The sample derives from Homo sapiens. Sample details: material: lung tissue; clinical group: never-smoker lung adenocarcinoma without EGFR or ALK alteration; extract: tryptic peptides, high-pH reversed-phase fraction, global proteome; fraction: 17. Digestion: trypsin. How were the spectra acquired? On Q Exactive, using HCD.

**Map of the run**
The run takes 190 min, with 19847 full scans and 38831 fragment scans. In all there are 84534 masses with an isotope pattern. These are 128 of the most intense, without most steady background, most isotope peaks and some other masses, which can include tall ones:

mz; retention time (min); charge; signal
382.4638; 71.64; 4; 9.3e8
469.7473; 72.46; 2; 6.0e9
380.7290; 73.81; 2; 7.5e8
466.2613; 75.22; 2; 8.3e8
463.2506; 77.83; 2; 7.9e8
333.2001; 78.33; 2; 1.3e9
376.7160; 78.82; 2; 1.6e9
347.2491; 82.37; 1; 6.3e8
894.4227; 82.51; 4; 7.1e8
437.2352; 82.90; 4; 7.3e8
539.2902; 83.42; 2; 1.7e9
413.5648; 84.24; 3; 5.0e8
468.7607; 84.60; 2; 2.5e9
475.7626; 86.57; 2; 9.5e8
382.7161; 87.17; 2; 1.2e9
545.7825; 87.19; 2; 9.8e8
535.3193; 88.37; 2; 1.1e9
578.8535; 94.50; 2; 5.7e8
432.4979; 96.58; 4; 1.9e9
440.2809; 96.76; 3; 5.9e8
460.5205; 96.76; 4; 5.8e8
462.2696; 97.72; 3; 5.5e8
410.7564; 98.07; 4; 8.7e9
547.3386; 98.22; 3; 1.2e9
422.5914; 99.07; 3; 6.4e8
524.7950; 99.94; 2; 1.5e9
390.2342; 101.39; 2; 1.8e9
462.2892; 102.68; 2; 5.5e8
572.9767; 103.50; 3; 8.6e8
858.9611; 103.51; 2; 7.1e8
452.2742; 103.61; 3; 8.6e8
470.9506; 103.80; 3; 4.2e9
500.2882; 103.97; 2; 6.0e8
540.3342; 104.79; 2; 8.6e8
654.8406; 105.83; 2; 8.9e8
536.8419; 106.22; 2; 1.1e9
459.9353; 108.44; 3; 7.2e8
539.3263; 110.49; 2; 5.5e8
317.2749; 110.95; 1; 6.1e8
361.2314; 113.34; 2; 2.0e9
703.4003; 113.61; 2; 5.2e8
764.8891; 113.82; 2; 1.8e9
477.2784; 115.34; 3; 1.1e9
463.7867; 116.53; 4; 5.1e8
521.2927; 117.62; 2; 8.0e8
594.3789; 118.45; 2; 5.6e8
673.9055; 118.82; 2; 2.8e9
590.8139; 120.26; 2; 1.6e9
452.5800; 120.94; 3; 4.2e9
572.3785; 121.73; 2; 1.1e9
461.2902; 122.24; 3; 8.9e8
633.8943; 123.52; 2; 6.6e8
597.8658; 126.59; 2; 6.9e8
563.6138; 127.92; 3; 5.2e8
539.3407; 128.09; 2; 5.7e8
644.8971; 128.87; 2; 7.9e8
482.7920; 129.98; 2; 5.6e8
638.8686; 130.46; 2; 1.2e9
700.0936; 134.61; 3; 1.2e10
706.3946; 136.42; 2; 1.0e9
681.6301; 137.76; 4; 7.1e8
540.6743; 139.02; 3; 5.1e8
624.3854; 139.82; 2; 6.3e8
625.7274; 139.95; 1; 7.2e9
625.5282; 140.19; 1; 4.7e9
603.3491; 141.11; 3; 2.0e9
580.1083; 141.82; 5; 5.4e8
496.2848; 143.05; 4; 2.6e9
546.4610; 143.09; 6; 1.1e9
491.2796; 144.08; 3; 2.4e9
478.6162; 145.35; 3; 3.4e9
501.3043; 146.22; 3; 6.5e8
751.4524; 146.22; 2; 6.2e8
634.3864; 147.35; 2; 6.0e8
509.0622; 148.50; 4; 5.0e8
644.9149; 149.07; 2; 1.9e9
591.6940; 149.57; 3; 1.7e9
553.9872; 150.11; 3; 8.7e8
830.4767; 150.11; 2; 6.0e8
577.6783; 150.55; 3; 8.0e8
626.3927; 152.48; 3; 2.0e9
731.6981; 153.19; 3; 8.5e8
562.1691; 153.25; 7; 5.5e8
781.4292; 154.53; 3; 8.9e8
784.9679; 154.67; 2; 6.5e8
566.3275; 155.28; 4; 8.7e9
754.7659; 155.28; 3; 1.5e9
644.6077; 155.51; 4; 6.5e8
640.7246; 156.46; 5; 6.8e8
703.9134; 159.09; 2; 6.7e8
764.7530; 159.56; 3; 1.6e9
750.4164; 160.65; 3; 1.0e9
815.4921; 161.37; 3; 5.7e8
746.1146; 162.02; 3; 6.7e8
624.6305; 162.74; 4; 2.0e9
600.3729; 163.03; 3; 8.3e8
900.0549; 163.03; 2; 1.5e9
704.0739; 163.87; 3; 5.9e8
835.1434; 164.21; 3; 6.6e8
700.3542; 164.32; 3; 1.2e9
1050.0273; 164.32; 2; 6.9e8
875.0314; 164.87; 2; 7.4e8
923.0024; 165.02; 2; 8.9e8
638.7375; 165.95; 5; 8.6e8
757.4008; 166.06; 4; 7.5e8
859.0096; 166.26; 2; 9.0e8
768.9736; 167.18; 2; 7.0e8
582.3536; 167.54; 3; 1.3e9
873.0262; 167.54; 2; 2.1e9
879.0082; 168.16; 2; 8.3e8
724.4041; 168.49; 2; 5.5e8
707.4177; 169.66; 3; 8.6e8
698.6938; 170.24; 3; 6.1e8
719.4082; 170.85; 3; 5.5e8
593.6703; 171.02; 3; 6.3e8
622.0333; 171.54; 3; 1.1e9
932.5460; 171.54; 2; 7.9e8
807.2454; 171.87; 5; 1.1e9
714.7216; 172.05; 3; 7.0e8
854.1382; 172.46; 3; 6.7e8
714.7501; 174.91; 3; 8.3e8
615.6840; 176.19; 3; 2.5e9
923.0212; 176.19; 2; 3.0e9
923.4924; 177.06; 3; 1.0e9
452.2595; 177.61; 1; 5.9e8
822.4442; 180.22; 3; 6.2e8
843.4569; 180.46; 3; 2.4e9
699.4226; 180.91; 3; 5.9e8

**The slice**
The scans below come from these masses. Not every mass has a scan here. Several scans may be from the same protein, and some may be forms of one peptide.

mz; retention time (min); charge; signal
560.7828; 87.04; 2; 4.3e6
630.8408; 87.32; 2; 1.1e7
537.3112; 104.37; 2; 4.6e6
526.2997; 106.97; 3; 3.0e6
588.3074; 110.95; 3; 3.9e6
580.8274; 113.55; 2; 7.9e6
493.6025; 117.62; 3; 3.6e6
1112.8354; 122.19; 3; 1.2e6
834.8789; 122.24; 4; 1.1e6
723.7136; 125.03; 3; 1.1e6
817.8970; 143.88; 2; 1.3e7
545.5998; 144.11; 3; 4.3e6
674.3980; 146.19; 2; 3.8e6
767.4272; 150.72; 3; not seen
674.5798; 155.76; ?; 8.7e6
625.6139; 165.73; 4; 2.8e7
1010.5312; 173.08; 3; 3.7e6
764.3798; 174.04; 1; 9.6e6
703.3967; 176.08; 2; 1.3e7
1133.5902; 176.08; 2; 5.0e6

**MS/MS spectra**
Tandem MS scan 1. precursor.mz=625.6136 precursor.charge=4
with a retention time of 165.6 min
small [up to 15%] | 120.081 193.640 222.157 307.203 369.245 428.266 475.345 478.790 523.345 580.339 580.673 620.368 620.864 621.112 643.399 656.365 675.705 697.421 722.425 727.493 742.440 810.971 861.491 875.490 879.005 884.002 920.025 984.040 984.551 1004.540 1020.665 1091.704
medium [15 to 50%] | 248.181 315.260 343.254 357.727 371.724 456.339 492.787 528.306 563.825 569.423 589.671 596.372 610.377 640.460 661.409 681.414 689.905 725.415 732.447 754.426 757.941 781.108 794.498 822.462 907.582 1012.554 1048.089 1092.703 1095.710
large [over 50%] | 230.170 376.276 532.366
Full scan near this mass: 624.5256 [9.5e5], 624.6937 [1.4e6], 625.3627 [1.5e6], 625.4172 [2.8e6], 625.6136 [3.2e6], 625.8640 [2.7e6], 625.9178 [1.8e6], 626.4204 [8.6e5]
Peptide: [TMT6plex]-RLNEIEAALRELEAEGVK[TMT6plex] as its M+1 isotope (secure)
Protein: [F-actin]-monooxygenase MICAL1 (MICAL1, Q8TDZ2)
Labelled peaks: {"b1++": 193.640, "whole tag": 230.170, "b3++": 307.203, "b4++": 371.724, "y1+": 376.276, "b5++": 428.266, "y2+": 475.345, "b6++": 492.787, "b7++": 528.306, "y3+": 532.366, "b8++": 563.825, "b13+++": 589.671, "b3-NH3+": 596.372, "b9++": 620.368, "p-H2O++++": 620.864, "p-NH3++++": 621.112, "y4-H2O+": 643.399, "b15+++": 656.365, "y4+": 661.409, "b10-NH3++": 689.905, "y11++": 722.425, "b4-NH3+": 725.415, "y5+": 732.447, "b4+": 742.440, "b11-NH3++": 754.426, "y12++": 757.941, "b12-NH3++": 810.971, "y13++": 822.462, "y6+": 861.491, "b13-NH3++": 875.490, "y14++": 879.005, "b13++": 884.002, "b15++": 984.040, "b16++": 1012.554, "y17-H2O++": 1048.089}

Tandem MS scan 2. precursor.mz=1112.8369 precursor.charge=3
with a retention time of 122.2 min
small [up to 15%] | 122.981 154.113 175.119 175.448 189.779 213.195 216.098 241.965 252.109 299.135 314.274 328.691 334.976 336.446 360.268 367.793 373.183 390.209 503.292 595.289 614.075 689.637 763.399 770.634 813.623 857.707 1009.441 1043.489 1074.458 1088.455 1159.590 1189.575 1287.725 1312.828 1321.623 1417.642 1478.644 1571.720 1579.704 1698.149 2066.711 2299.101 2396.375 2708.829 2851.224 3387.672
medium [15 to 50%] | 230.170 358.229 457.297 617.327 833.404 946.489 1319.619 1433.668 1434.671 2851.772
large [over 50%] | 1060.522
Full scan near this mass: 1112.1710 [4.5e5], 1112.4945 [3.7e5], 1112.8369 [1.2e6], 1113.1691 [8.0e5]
Peptide: [TMT6plex]-QVC[Carbamidomethyl]TDINEC[Carbamidomethyl]ETGQHNC[Carbamidomethyl]VPNSVC[Carbamidomethyl]INTR as its M+2 isotope (secure)
Protein: Cartilage oligomeric matrix protein (COMP, P49747)
Labelled peaks: {"y1+": 175.119, "int NT": 216.098, "whole tag": 230.170, "int HN": 252.109, "int PNS": 299.135, "b1+": 358.229, "y3-NH3+": 373.183, "y3+": 390.209, "b2+": 457.297, "y4+": 503.292, "b3+": 617.327, "b5+": 833.404, "b6+": 946.489, "b7+": 1060.522, "b16++": 1088.455, "y10+": 1159.590, "b8+": 1189.575, "y11+": 1319.619, "y12+": 1433.668, "y12+ isotope": 1434.671, "b10+": 1478.644, "b11+": 1579.704}

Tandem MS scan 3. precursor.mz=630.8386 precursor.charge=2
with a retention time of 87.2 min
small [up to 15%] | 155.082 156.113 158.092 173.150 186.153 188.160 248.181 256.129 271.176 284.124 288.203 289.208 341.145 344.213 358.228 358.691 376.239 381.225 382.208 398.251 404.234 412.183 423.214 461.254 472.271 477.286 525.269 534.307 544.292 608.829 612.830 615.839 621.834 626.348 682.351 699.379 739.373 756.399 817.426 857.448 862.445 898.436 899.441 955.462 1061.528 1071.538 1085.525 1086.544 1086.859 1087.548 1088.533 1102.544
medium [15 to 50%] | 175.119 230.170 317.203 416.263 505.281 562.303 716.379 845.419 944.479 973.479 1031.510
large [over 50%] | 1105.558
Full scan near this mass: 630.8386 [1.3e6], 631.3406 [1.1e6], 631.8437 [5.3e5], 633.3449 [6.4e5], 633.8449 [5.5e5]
Peptide: [TMT6plex]-SSTGPGEQLR (secure)
Protein: Cartilage oligomeric matrix protein (COMP, P49747)
Labelled peaks: {"int GP": 155.082, "y1-NH3+": 158.092, "y1+": 175.119, "whole tag": 230.170, "int TGP": 256.129, "y2-NH3+": 271.176, "int PGE": 284.124, "y2+": 288.203, "a1+": 289.208, "b1+": 317.203, "int GPGE": 341.145, "a2+": 376.239, "y3-H2O+": 398.251, "b2+": 404.234, "int PGEQ": 412.183, "y3+": 416.263, "a3+": 477.286, "b3+": 505.281, "int PGEQL": 525.269, "a4+": 534.307, "b4-H2O+": 544.292, "b4+": 562.303, "p-H2O++": 621.834, "y6-NH3+": 682.351, "y6+": 699.379, "b6+": 716.379, "y7-NH3+": 739.373, "y7+": 756.399, "a7+": 817.426, "b7+": 845.419, "y8+": 857.448, "y9+": 944.479, "b8-H2O+": 955.462, "b8+": 973.479}

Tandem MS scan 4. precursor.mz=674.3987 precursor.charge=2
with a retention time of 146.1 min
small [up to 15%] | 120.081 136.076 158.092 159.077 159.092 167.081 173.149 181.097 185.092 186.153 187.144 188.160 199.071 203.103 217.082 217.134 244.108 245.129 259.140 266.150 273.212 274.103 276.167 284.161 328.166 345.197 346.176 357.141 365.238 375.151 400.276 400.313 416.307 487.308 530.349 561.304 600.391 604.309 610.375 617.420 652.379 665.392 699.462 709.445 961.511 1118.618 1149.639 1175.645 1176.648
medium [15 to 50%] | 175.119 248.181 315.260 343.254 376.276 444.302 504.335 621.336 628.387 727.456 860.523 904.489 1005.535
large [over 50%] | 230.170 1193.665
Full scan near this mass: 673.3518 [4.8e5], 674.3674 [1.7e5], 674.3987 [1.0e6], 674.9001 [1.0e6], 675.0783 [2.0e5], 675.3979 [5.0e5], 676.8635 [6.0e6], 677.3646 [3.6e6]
Peptide: [TMT6plex]-LTPSVPFTTR (probable)
Protein: 1,25-dihydroxyvitamin D(3) 24-hydroxylase, mitochondrial (CYP24A1, Q07973)
Labelled peaks: {"F immonium": 120.081, "y1-NH3+": 158.092, "y1+": 175.119, "whole tag": 230.170, "y2-NH3+": 259.140, "int PSV-H2O": 266.150, "y2+": 276.167, "int PSV": 284.161, "a1+": 315.260, "int PFT-H2O": 328.166, "b1+": 343.254, "int PFT": 346.176, "a2+": 416.307, "b2+": 444.302, "a4+": 600.391, "y5-NH3+": 604.309, "b4-H2O+": 610.375, "y5+": 621.336, "b4+": 628.387, "p-H2O++": 665.392, "a5+": 699.462, "b5-H2O+": 709.445, "b5+": 727.456, "y8+": 904.489, "y9+": 1005.535}

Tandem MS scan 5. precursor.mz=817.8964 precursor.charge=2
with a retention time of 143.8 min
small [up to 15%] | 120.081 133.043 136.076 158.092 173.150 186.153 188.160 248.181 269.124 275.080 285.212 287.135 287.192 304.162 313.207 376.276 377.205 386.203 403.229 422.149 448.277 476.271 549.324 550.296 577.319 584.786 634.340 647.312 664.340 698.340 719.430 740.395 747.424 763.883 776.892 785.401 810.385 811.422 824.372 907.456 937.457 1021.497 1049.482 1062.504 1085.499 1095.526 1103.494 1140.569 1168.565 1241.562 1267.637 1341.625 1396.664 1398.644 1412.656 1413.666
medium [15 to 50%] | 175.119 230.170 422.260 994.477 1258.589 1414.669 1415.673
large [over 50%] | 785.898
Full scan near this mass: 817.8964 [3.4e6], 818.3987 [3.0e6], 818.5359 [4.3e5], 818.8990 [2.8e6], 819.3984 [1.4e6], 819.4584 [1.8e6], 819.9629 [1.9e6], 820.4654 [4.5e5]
Peptide: [TMT6plex]-M[Oxidation]YTGLC[Carbamidomethyl]NFVER (secure)
Protein: Metalloproteinase inhibitor 3 (TIMP3, P35625)
Labelled peaks: {"F immonium": 120.081, "C(cam) immonium": 133.043, "Y immonium": 136.076, "y1-NH3+": 158.092, "y1+": 175.119, "whole tag": 230.170, "y2-NH3+": 287.135, "y2+": 304.162, "b1+": 377.205, "y3-NH3+": 386.203, "y3+": 403.229, "int C[Carbamidomethyl]NF": 422.149, "b2-CH4SO+": 476.271, "y4+": 550.296, "b3-CH4SO+": 577.319, "b4-CH4SO+": 634.340, "y5-NH3+": 647.312, "y5+": 664.340, "b4+": 698.340, "b5-CH4SO+": 747.424, "p-CH4SO++": 785.898, "b5+": 811.422, "y6+": 824.372, "b6-CH4SO+": 907.456, "y7+": 937.457, "y8+": 994.477, "b7-CH4SO+": 1021.497, "b7+": 1085.499, "y9+": 1095.526, "b8-CH4SO+": 1168.565, "y10-NH3+": 1241.562, "y10+": 1258.589, "b9-CH4SO+": 1267.637}

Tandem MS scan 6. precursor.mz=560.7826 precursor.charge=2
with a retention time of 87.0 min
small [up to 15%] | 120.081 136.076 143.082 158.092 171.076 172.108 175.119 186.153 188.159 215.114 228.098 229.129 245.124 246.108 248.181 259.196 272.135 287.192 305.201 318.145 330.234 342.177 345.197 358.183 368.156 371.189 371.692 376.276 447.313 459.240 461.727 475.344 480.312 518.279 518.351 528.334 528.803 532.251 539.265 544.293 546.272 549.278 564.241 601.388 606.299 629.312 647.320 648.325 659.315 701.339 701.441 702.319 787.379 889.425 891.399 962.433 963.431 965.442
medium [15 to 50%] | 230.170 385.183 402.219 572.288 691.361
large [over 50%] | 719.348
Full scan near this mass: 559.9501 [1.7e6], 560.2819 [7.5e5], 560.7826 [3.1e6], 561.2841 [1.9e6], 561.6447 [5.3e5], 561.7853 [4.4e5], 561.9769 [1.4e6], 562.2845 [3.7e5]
Peptide: no confident match

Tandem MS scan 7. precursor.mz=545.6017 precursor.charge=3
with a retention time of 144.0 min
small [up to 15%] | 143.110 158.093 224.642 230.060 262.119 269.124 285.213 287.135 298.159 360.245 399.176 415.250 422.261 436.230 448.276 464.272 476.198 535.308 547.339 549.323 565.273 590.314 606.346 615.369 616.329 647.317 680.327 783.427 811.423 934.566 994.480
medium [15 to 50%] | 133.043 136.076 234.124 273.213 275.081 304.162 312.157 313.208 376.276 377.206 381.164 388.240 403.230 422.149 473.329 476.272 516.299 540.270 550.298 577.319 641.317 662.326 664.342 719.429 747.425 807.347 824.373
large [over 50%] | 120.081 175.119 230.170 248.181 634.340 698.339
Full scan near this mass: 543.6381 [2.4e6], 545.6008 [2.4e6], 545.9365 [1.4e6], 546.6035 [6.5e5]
The same neutral mass as scan 5, at another charge and at about the same time. Recurring here: that scan's b5+, y1+, y2+, y3+, y4+, y5+, y6+ and y8+.
Peptide: [TMT6plex]-M[Oxidation]YTGLC[Carbamidomethyl]NFVER (secure)
Protein: Metalloproteinase inhibitor 3 (TIMP3, P35625)
Labelled peaks: {"F immonium": 120.081, "C(cam) immonium": 133.043, "Y immonium": 136.076, "y1-NH3+": 158.093, "y1+": 175.119, "whole tag": 230.170, "int NF-CO": 234.124, "int NF": 262.119, "int C[Carbamidomethyl]N": 275.081, "y2-NH3+": 287.135, "y2+": 304.162, "b1+": 377.206, "y3+": 403.230, "int C[Carbamidomethyl]NF": 422.149, "b2-CH4SO+": 476.272, "b2+": 540.270, "y4+": 550.298, "b3-CH4SO+": 577.319, "b4-CH4SO+": 634.340, "b3+": 641.317, "y5-NH3+": 647.317, "y5+": 664.342, "b4-H2O+": 680.327, "b4+": 698.339, "b5-CH4SO+": 747.425, "a5+": 783.427, "y6-NH3+": 807.347, "b5+": 811.423, "y6+": 824.373, "y8+": 994.480}

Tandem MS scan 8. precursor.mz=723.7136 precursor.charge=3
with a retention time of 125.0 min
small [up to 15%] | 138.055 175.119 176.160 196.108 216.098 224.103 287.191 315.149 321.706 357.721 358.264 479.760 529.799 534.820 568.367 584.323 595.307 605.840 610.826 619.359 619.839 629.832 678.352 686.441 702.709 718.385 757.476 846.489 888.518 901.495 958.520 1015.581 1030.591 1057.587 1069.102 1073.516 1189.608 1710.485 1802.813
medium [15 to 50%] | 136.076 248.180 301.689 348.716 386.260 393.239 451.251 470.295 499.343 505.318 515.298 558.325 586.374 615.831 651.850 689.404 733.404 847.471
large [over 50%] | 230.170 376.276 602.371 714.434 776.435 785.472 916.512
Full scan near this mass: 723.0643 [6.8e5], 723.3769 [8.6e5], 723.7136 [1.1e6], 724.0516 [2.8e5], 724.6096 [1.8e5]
Peptide: [TMT6plex]-GVLSQAMVM[Oxidation]C[Carbamidomethyl]ASSPEK[TMT6plex] (probable)
Protein: Aminoacyl tRNA synthase complex-interacting multifunctional protein 1 (AIMP1, Q12904)
Labelled peaks: {"int SQ": 216.098, "whole tag": 230.170, "b1+": 287.191, "y3++": 301.689, "a2+": 358.264, "y1+": 376.276, "b2+": 386.260, "b3+": 499.343, "y2+": 505.318, "b4-H2O+": 568.367, "b4+": 586.374, "y3+": 602.371, "a5+": 686.441, "y4+": 689.404, "b5+": 714.434, "a6+": 757.476, "y5+": 776.435, "b6+": 785.472, "y6+": 847.471, "a7+": 888.518, "b7+": 916.512, "b8+": 1015.581, "y9-CH4SO+": 1189.608}

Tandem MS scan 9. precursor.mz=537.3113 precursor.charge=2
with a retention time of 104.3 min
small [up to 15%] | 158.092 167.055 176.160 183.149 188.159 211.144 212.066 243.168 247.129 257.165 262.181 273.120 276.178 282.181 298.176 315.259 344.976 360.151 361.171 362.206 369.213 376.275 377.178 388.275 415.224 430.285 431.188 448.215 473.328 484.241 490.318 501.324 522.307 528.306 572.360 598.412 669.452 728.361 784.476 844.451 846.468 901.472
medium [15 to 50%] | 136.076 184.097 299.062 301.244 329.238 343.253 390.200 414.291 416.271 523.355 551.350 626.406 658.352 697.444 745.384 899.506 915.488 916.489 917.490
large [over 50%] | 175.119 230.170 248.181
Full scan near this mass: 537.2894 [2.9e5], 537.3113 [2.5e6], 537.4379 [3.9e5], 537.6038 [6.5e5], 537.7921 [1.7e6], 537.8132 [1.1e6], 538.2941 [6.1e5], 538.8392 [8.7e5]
Peptide: [TMT6plex]-VSPLASDR (secure)
Protein: RelA-associated inhibitor (PPP1R13L, Q8WUF5)
Labelled peaks: {"y1-NH3+": 158.092, "y1+": 175.119, "whole tag": 230.170, "y2-NH3+": 273.120, "int PLA": 282.181, "int SPL": 298.176, "a1+": 301.244, "b1+": 329.238, "y3-NH3+": 360.151, "int SPLA": 369.213, "y3+": 377.178, "a2+": 388.275, "b2+": 416.271, "y4-NH3+": 431.188, "y4+": 448.215, "int PLASD": 484.241, "p-H2O++": 528.306, "a4+": 598.412, "b4+": 626.406, "y6+": 658.352, "a5+": 669.452, "b5+": 697.444, "y7-NH3+": 728.361, "y7+": 745.384, "b6+": 784.476, "b7+": 899.506}

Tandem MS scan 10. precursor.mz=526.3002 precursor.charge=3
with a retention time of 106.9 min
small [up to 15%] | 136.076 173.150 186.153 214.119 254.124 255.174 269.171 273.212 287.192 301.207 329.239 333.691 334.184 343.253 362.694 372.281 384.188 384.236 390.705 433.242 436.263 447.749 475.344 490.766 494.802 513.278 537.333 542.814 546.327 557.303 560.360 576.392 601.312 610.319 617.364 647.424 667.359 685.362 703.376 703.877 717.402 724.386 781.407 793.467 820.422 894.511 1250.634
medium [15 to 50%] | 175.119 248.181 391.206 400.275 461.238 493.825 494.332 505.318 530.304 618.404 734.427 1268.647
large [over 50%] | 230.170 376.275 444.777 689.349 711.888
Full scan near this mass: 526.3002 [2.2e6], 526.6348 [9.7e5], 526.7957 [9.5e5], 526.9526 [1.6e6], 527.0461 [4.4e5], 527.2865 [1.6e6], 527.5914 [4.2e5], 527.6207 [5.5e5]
Peptide: [TMT6plex]-AC[Carbamidomethyl]IDNRLEK[TMT6plex] (secure)
Protein: 1,25-dihydroxyvitamin D(3) 24-hydroxylase, mitochondrial (CYP24A1, Q07973)
Labelled peaks: {"whole tag": 230.170, "a1+": 273.212, "b1+": 301.207, "y1+": 376.275, "int NRL": 384.236, "a2+": 433.242, "y5-NH3++": 436.263, "y5++": 444.777, "b2+": 461.238, "y2+": 505.318, "int NRLE": 513.278, "a3+": 546.327, "b8++": 601.312, "y3+": 618.404, "b4+": 689.349}

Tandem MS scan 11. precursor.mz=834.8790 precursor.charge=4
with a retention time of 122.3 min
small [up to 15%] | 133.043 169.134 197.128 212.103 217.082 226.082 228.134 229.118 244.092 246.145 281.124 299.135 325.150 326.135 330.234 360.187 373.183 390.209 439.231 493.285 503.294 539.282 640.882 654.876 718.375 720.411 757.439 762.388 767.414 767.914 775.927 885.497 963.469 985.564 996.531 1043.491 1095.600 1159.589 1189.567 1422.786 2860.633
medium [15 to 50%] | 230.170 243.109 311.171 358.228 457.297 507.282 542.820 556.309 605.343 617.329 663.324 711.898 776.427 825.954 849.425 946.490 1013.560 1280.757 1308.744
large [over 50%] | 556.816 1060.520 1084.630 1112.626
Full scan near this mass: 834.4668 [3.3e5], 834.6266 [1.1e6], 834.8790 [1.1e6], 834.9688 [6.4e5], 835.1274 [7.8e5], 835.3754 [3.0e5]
Peptide: [TMT6plex]-QVC[Carbamidomethyl]TDINEC[Carbamidomethyl]ETGQHNC[Carbamidomethyl]VPNSVC[Carbamidomethyl]INTR as its M+2 isotope (secure)
Protein: Cartilage oligomeric matrix protein (COMP, P49747)
Labelled peaks: {"C(cam) immonium": 133.043, "whole tag": 230.170, "int PNS-H2O": 281.124, "int PNS": 299.135, "int VPN": 311.171, "a1+": 330.234, "b1+": 358.228, "y3-NH3+": 373.183, "y3+": 390.209, "b2+": 457.297, "y4+": 503.294, "b3+": 617.329, "y5+": 663.324, "b4+": 718.375, "y6+": 762.388, "y7+": 849.425, "b6+": 946.490, "y8+": 963.469, "b7+": 1060.520, "y10+": 1159.589, "b8+": 1189.567}

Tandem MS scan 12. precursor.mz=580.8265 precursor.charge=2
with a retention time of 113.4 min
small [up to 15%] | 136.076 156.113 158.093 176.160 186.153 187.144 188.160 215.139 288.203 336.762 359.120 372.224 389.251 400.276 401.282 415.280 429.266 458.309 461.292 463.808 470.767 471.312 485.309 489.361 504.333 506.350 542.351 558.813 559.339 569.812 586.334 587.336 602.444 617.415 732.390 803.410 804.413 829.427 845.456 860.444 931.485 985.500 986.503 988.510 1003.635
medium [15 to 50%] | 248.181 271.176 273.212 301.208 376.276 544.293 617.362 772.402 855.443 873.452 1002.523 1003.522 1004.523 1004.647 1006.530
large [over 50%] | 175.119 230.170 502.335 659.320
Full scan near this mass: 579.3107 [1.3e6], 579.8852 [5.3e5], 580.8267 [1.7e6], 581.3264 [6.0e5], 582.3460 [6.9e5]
Peptide: [TMT6plex]-AQDDLTLR (secure)
Protein: RelA-associated inhibitor (PPP1R13L, Q8WUF5)
Labelled peaks: {"y1-NH3+": 158.093, "y1+": 175.119, "int LT-CO": 187.144, "int LT": 215.139, "whole tag": 230.170, "y2-NH3+": 271.176, "a1+": 273.212, "y2+": 288.203, "b1+": 301.208, "int QDD": 359.120, "y3-NH3+": 372.224, "y3+": 389.251, "b2+": 429.266, "y4-NH3+": 485.309, "y4+": 502.335, "b3+": 544.293, "y5+": 617.362, "b4+": 659.320, "y6+": 732.390, "b5+": 772.402, "a6+": 845.456, "b6-H2O+": 855.443, "y7+": 860.444, "b6+": 873.452}

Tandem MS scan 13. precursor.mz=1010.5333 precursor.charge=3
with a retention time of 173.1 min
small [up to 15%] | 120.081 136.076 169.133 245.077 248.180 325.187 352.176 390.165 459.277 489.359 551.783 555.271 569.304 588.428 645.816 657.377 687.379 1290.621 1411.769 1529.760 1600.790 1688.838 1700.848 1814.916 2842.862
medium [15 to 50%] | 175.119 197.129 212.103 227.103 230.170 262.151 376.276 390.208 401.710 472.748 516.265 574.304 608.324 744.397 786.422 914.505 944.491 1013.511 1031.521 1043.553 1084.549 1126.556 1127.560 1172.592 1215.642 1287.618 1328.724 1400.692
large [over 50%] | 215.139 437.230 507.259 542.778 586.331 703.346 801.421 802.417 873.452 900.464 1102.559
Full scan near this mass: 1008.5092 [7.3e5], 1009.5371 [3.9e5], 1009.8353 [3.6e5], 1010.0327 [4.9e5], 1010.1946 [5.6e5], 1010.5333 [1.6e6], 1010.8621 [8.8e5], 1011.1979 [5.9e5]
Peptide: no reliable match

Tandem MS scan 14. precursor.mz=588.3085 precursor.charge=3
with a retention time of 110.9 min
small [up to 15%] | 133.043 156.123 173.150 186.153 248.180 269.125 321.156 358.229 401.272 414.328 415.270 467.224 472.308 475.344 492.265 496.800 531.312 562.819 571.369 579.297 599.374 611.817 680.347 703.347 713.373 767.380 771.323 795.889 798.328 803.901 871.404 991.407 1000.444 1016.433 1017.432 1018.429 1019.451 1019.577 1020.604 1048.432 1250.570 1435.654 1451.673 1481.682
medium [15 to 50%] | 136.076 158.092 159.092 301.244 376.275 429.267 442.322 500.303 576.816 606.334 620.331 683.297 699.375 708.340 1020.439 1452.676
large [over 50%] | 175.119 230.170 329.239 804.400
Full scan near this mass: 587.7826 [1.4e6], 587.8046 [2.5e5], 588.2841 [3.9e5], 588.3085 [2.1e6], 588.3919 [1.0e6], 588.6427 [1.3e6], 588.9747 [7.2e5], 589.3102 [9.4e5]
Peptide: [TMT6plex]-QK[TMT6plex]GGYC[Carbamidomethyl]SWYR (secure)
Protein: Metalloproteinase inhibitor 3 (TIMP3, P35625)
Labelled peaks: {"C(cam) immonium": 133.043, "Y immonium": 136.076, "y1-NH3+": 158.092, "W immonium": 159.092, "y1+": 175.119, "whole tag": 230.170, "y2-NH3+": 321.156, "b1+": 358.229, "b4++": 415.270, "int K[TMT6plex]GG": 472.308, "b5++": 496.800, "b6++": 576.816, "b7-NH3++": 611.817, "b7++": 620.331, "y9++": 703.347, "b8++": 713.373, "y5+": 771.323, "y7+": 991.407, "y8+": 1048.432}

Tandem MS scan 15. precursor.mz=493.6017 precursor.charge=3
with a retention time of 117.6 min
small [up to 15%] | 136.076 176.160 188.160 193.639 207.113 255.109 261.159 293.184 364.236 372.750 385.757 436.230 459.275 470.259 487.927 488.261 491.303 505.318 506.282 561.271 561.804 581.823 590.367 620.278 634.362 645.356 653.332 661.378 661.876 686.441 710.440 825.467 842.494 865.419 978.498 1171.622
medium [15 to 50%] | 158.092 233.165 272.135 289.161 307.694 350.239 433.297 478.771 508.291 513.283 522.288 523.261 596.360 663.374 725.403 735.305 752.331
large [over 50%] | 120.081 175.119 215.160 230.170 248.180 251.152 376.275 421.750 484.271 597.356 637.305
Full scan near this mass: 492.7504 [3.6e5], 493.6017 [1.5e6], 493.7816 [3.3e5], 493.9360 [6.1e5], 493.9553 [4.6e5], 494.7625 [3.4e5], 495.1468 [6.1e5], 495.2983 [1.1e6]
Peptide: [TMT6plex]-RDLIDNSFNR (secure)
Protein: pre-rRNA 2'-O-ribose RNA methyltransferase FTSJ3 (FTSJ3, Q8IY81)
Labelled peaks: {"F immonium": 120.081, "y1-NH3+": 158.092, "y1+": 175.119, "b1++": 193.639, "whole tag": 230.170, "b2++": 251.152, "y2-NH3+": 272.135, "y2+": 289.161, "b3++": 307.694, "b4++": 364.236, "b5++": 421.750, "y3+": 436.230, "b6-NH3++": 470.259, "b6++": 478.771, "b2-NH3+": 484.271, "p-NH3+++": 487.927, "p-NH3+++ isotope": 488.261, "b7-H2O++": 513.283, "b7++": 522.288, "y4+": 523.261, "b3-NH3+": 597.356, "y5-NH3+": 620.278, "y5+": 637.305, "b4-NH3+": 710.440, "y6-NH3+": 735.305, "y6+": 752.331, "b5-NH3+": 825.467, "b5+": 842.494, "y7+": 865.419, "y8+": 978.498}

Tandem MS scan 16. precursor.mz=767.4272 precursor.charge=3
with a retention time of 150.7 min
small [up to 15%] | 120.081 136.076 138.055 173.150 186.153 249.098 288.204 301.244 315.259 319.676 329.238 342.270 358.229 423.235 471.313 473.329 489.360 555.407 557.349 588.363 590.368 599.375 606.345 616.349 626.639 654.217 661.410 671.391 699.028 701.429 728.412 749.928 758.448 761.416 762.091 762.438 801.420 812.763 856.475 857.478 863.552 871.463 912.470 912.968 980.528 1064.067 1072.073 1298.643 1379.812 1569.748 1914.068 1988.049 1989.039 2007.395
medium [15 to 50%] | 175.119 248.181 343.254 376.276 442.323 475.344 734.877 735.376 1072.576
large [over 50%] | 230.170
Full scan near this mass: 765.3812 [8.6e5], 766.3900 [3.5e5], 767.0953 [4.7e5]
Peptide: [TMT6plex]-LVDEDMNSFK[TMT6plex]ADVK[TMT6plex] as its M+2 isotope (secure)
Protein: Inter-alpha-trypsin inhibitor heavy chain H3 (ITIH3, Q06033)
Labelled peaks: {"F immonium": 120.081, "whole tag": 230.170, "a1+": 315.259, "b1+": 343.254, "y1+": 376.276, "b2+": 442.323, "y2+": 475.344, "b3+": 557.349, "y3+": 590.368, "y4+": 661.410, "b5+": 801.420, "y11++": 871.463, "b12++": 912.470, "b12++ isotope": 912.968}

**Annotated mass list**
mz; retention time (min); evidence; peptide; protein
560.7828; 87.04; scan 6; not assigned; -
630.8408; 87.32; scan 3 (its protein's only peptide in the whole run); [TMT6plex]-SSTGPGEQLR; COMP (rests on one peptide)
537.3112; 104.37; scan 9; [TMT6plex]-VSPLASDR; PPP1R13L
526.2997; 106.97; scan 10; [TMT6plex]-AC[Carbamidomethyl]IDNRLEK[TMT6plex]; CYP24A1
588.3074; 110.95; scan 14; [TMT6plex]-QK[TMT6plex]GGYC[Carbamidomethyl]SWYR; TIMP3
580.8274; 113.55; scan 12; [TMT6plex]-AQDDLTLR; PPP1R13L
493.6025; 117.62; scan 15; [TMT6plex]-RDLIDNSFNR; FTSJ3
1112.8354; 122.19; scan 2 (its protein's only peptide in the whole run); [TMT6plex]-QVC[Carbamidomethyl]TDINEC[Carbamidomethyl]ETGQHNC[Carbamidomethyl]VPNSVC[Carbamidomethyl]INTR as its M+2 isotope; COMP (rests on one peptide)
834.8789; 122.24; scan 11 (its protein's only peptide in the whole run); [TMT6plex]-QVC[Carbamidomethyl]TDINEC[Carbamidomethyl]ETGQHNC[Carbamidomethyl]VPNSVC[Carbamidomethyl]INTR as its M+2 isotope; COMP (rests on one peptide)
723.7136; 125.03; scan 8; [TMT6plex]-GVLSQAMVM[Oxidation]C[Carbamidomethyl]ASSPEK[TMT6plex]; AIMP1
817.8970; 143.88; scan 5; [TMT6plex]-M[Oxidation]YTGLC[Carbamidomethyl]NFVER; TIMP3
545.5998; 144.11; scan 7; [TMT6plex]-M[Oxidation]YTGLC[Carbamidomethyl]NFVER; TIMP3
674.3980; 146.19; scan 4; [TMT6plex]-LTPSVPFTTR; CYP24A1
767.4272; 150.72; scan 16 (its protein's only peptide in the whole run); [TMT6plex]-LVDEDMNSFK[TMT6plex]ADVK[TMT6plex] as its M+2 isotope; ITIH3 (rests on one peptide)
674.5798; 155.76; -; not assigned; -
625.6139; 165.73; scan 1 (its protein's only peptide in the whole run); [TMT6plex]-RLNEIEAALRELEAEGVK[TMT6plex] as its M+1 isotope; MICAL1 (rests on one peptide)
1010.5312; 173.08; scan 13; not assigned; -
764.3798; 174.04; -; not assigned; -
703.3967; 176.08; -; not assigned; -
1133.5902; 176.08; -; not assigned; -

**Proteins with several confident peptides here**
- Scans 2, 3 and 11: 2 peptides of Cartilage oligomeric matrix protein (COMP, P49747). These scans cover residues 176-201 and 642-651 of its 757 residues.
- Scans 4 and 10: 2 peptides of 1,25-dihydroxyvitamin D(3) 24-hydroxylase, mitochondrial (CYP24A1, Q07973). These scans cover residues 284-292 and 387-396 of its 514 residues.
- Scans 5, 7 and 14: 2 peptides of Metalloproteinase inhibitor 3 (TIMP3, P35625). These scans cover residues 113-123 and 187-196 of its 211 residues.
- Scans 9 and 12: 2 peptides of RelA-associated inhibitor (PPP1R13L, Q8WUF5). These scans cover residues 236-243 and 315-322 of its 828 residues.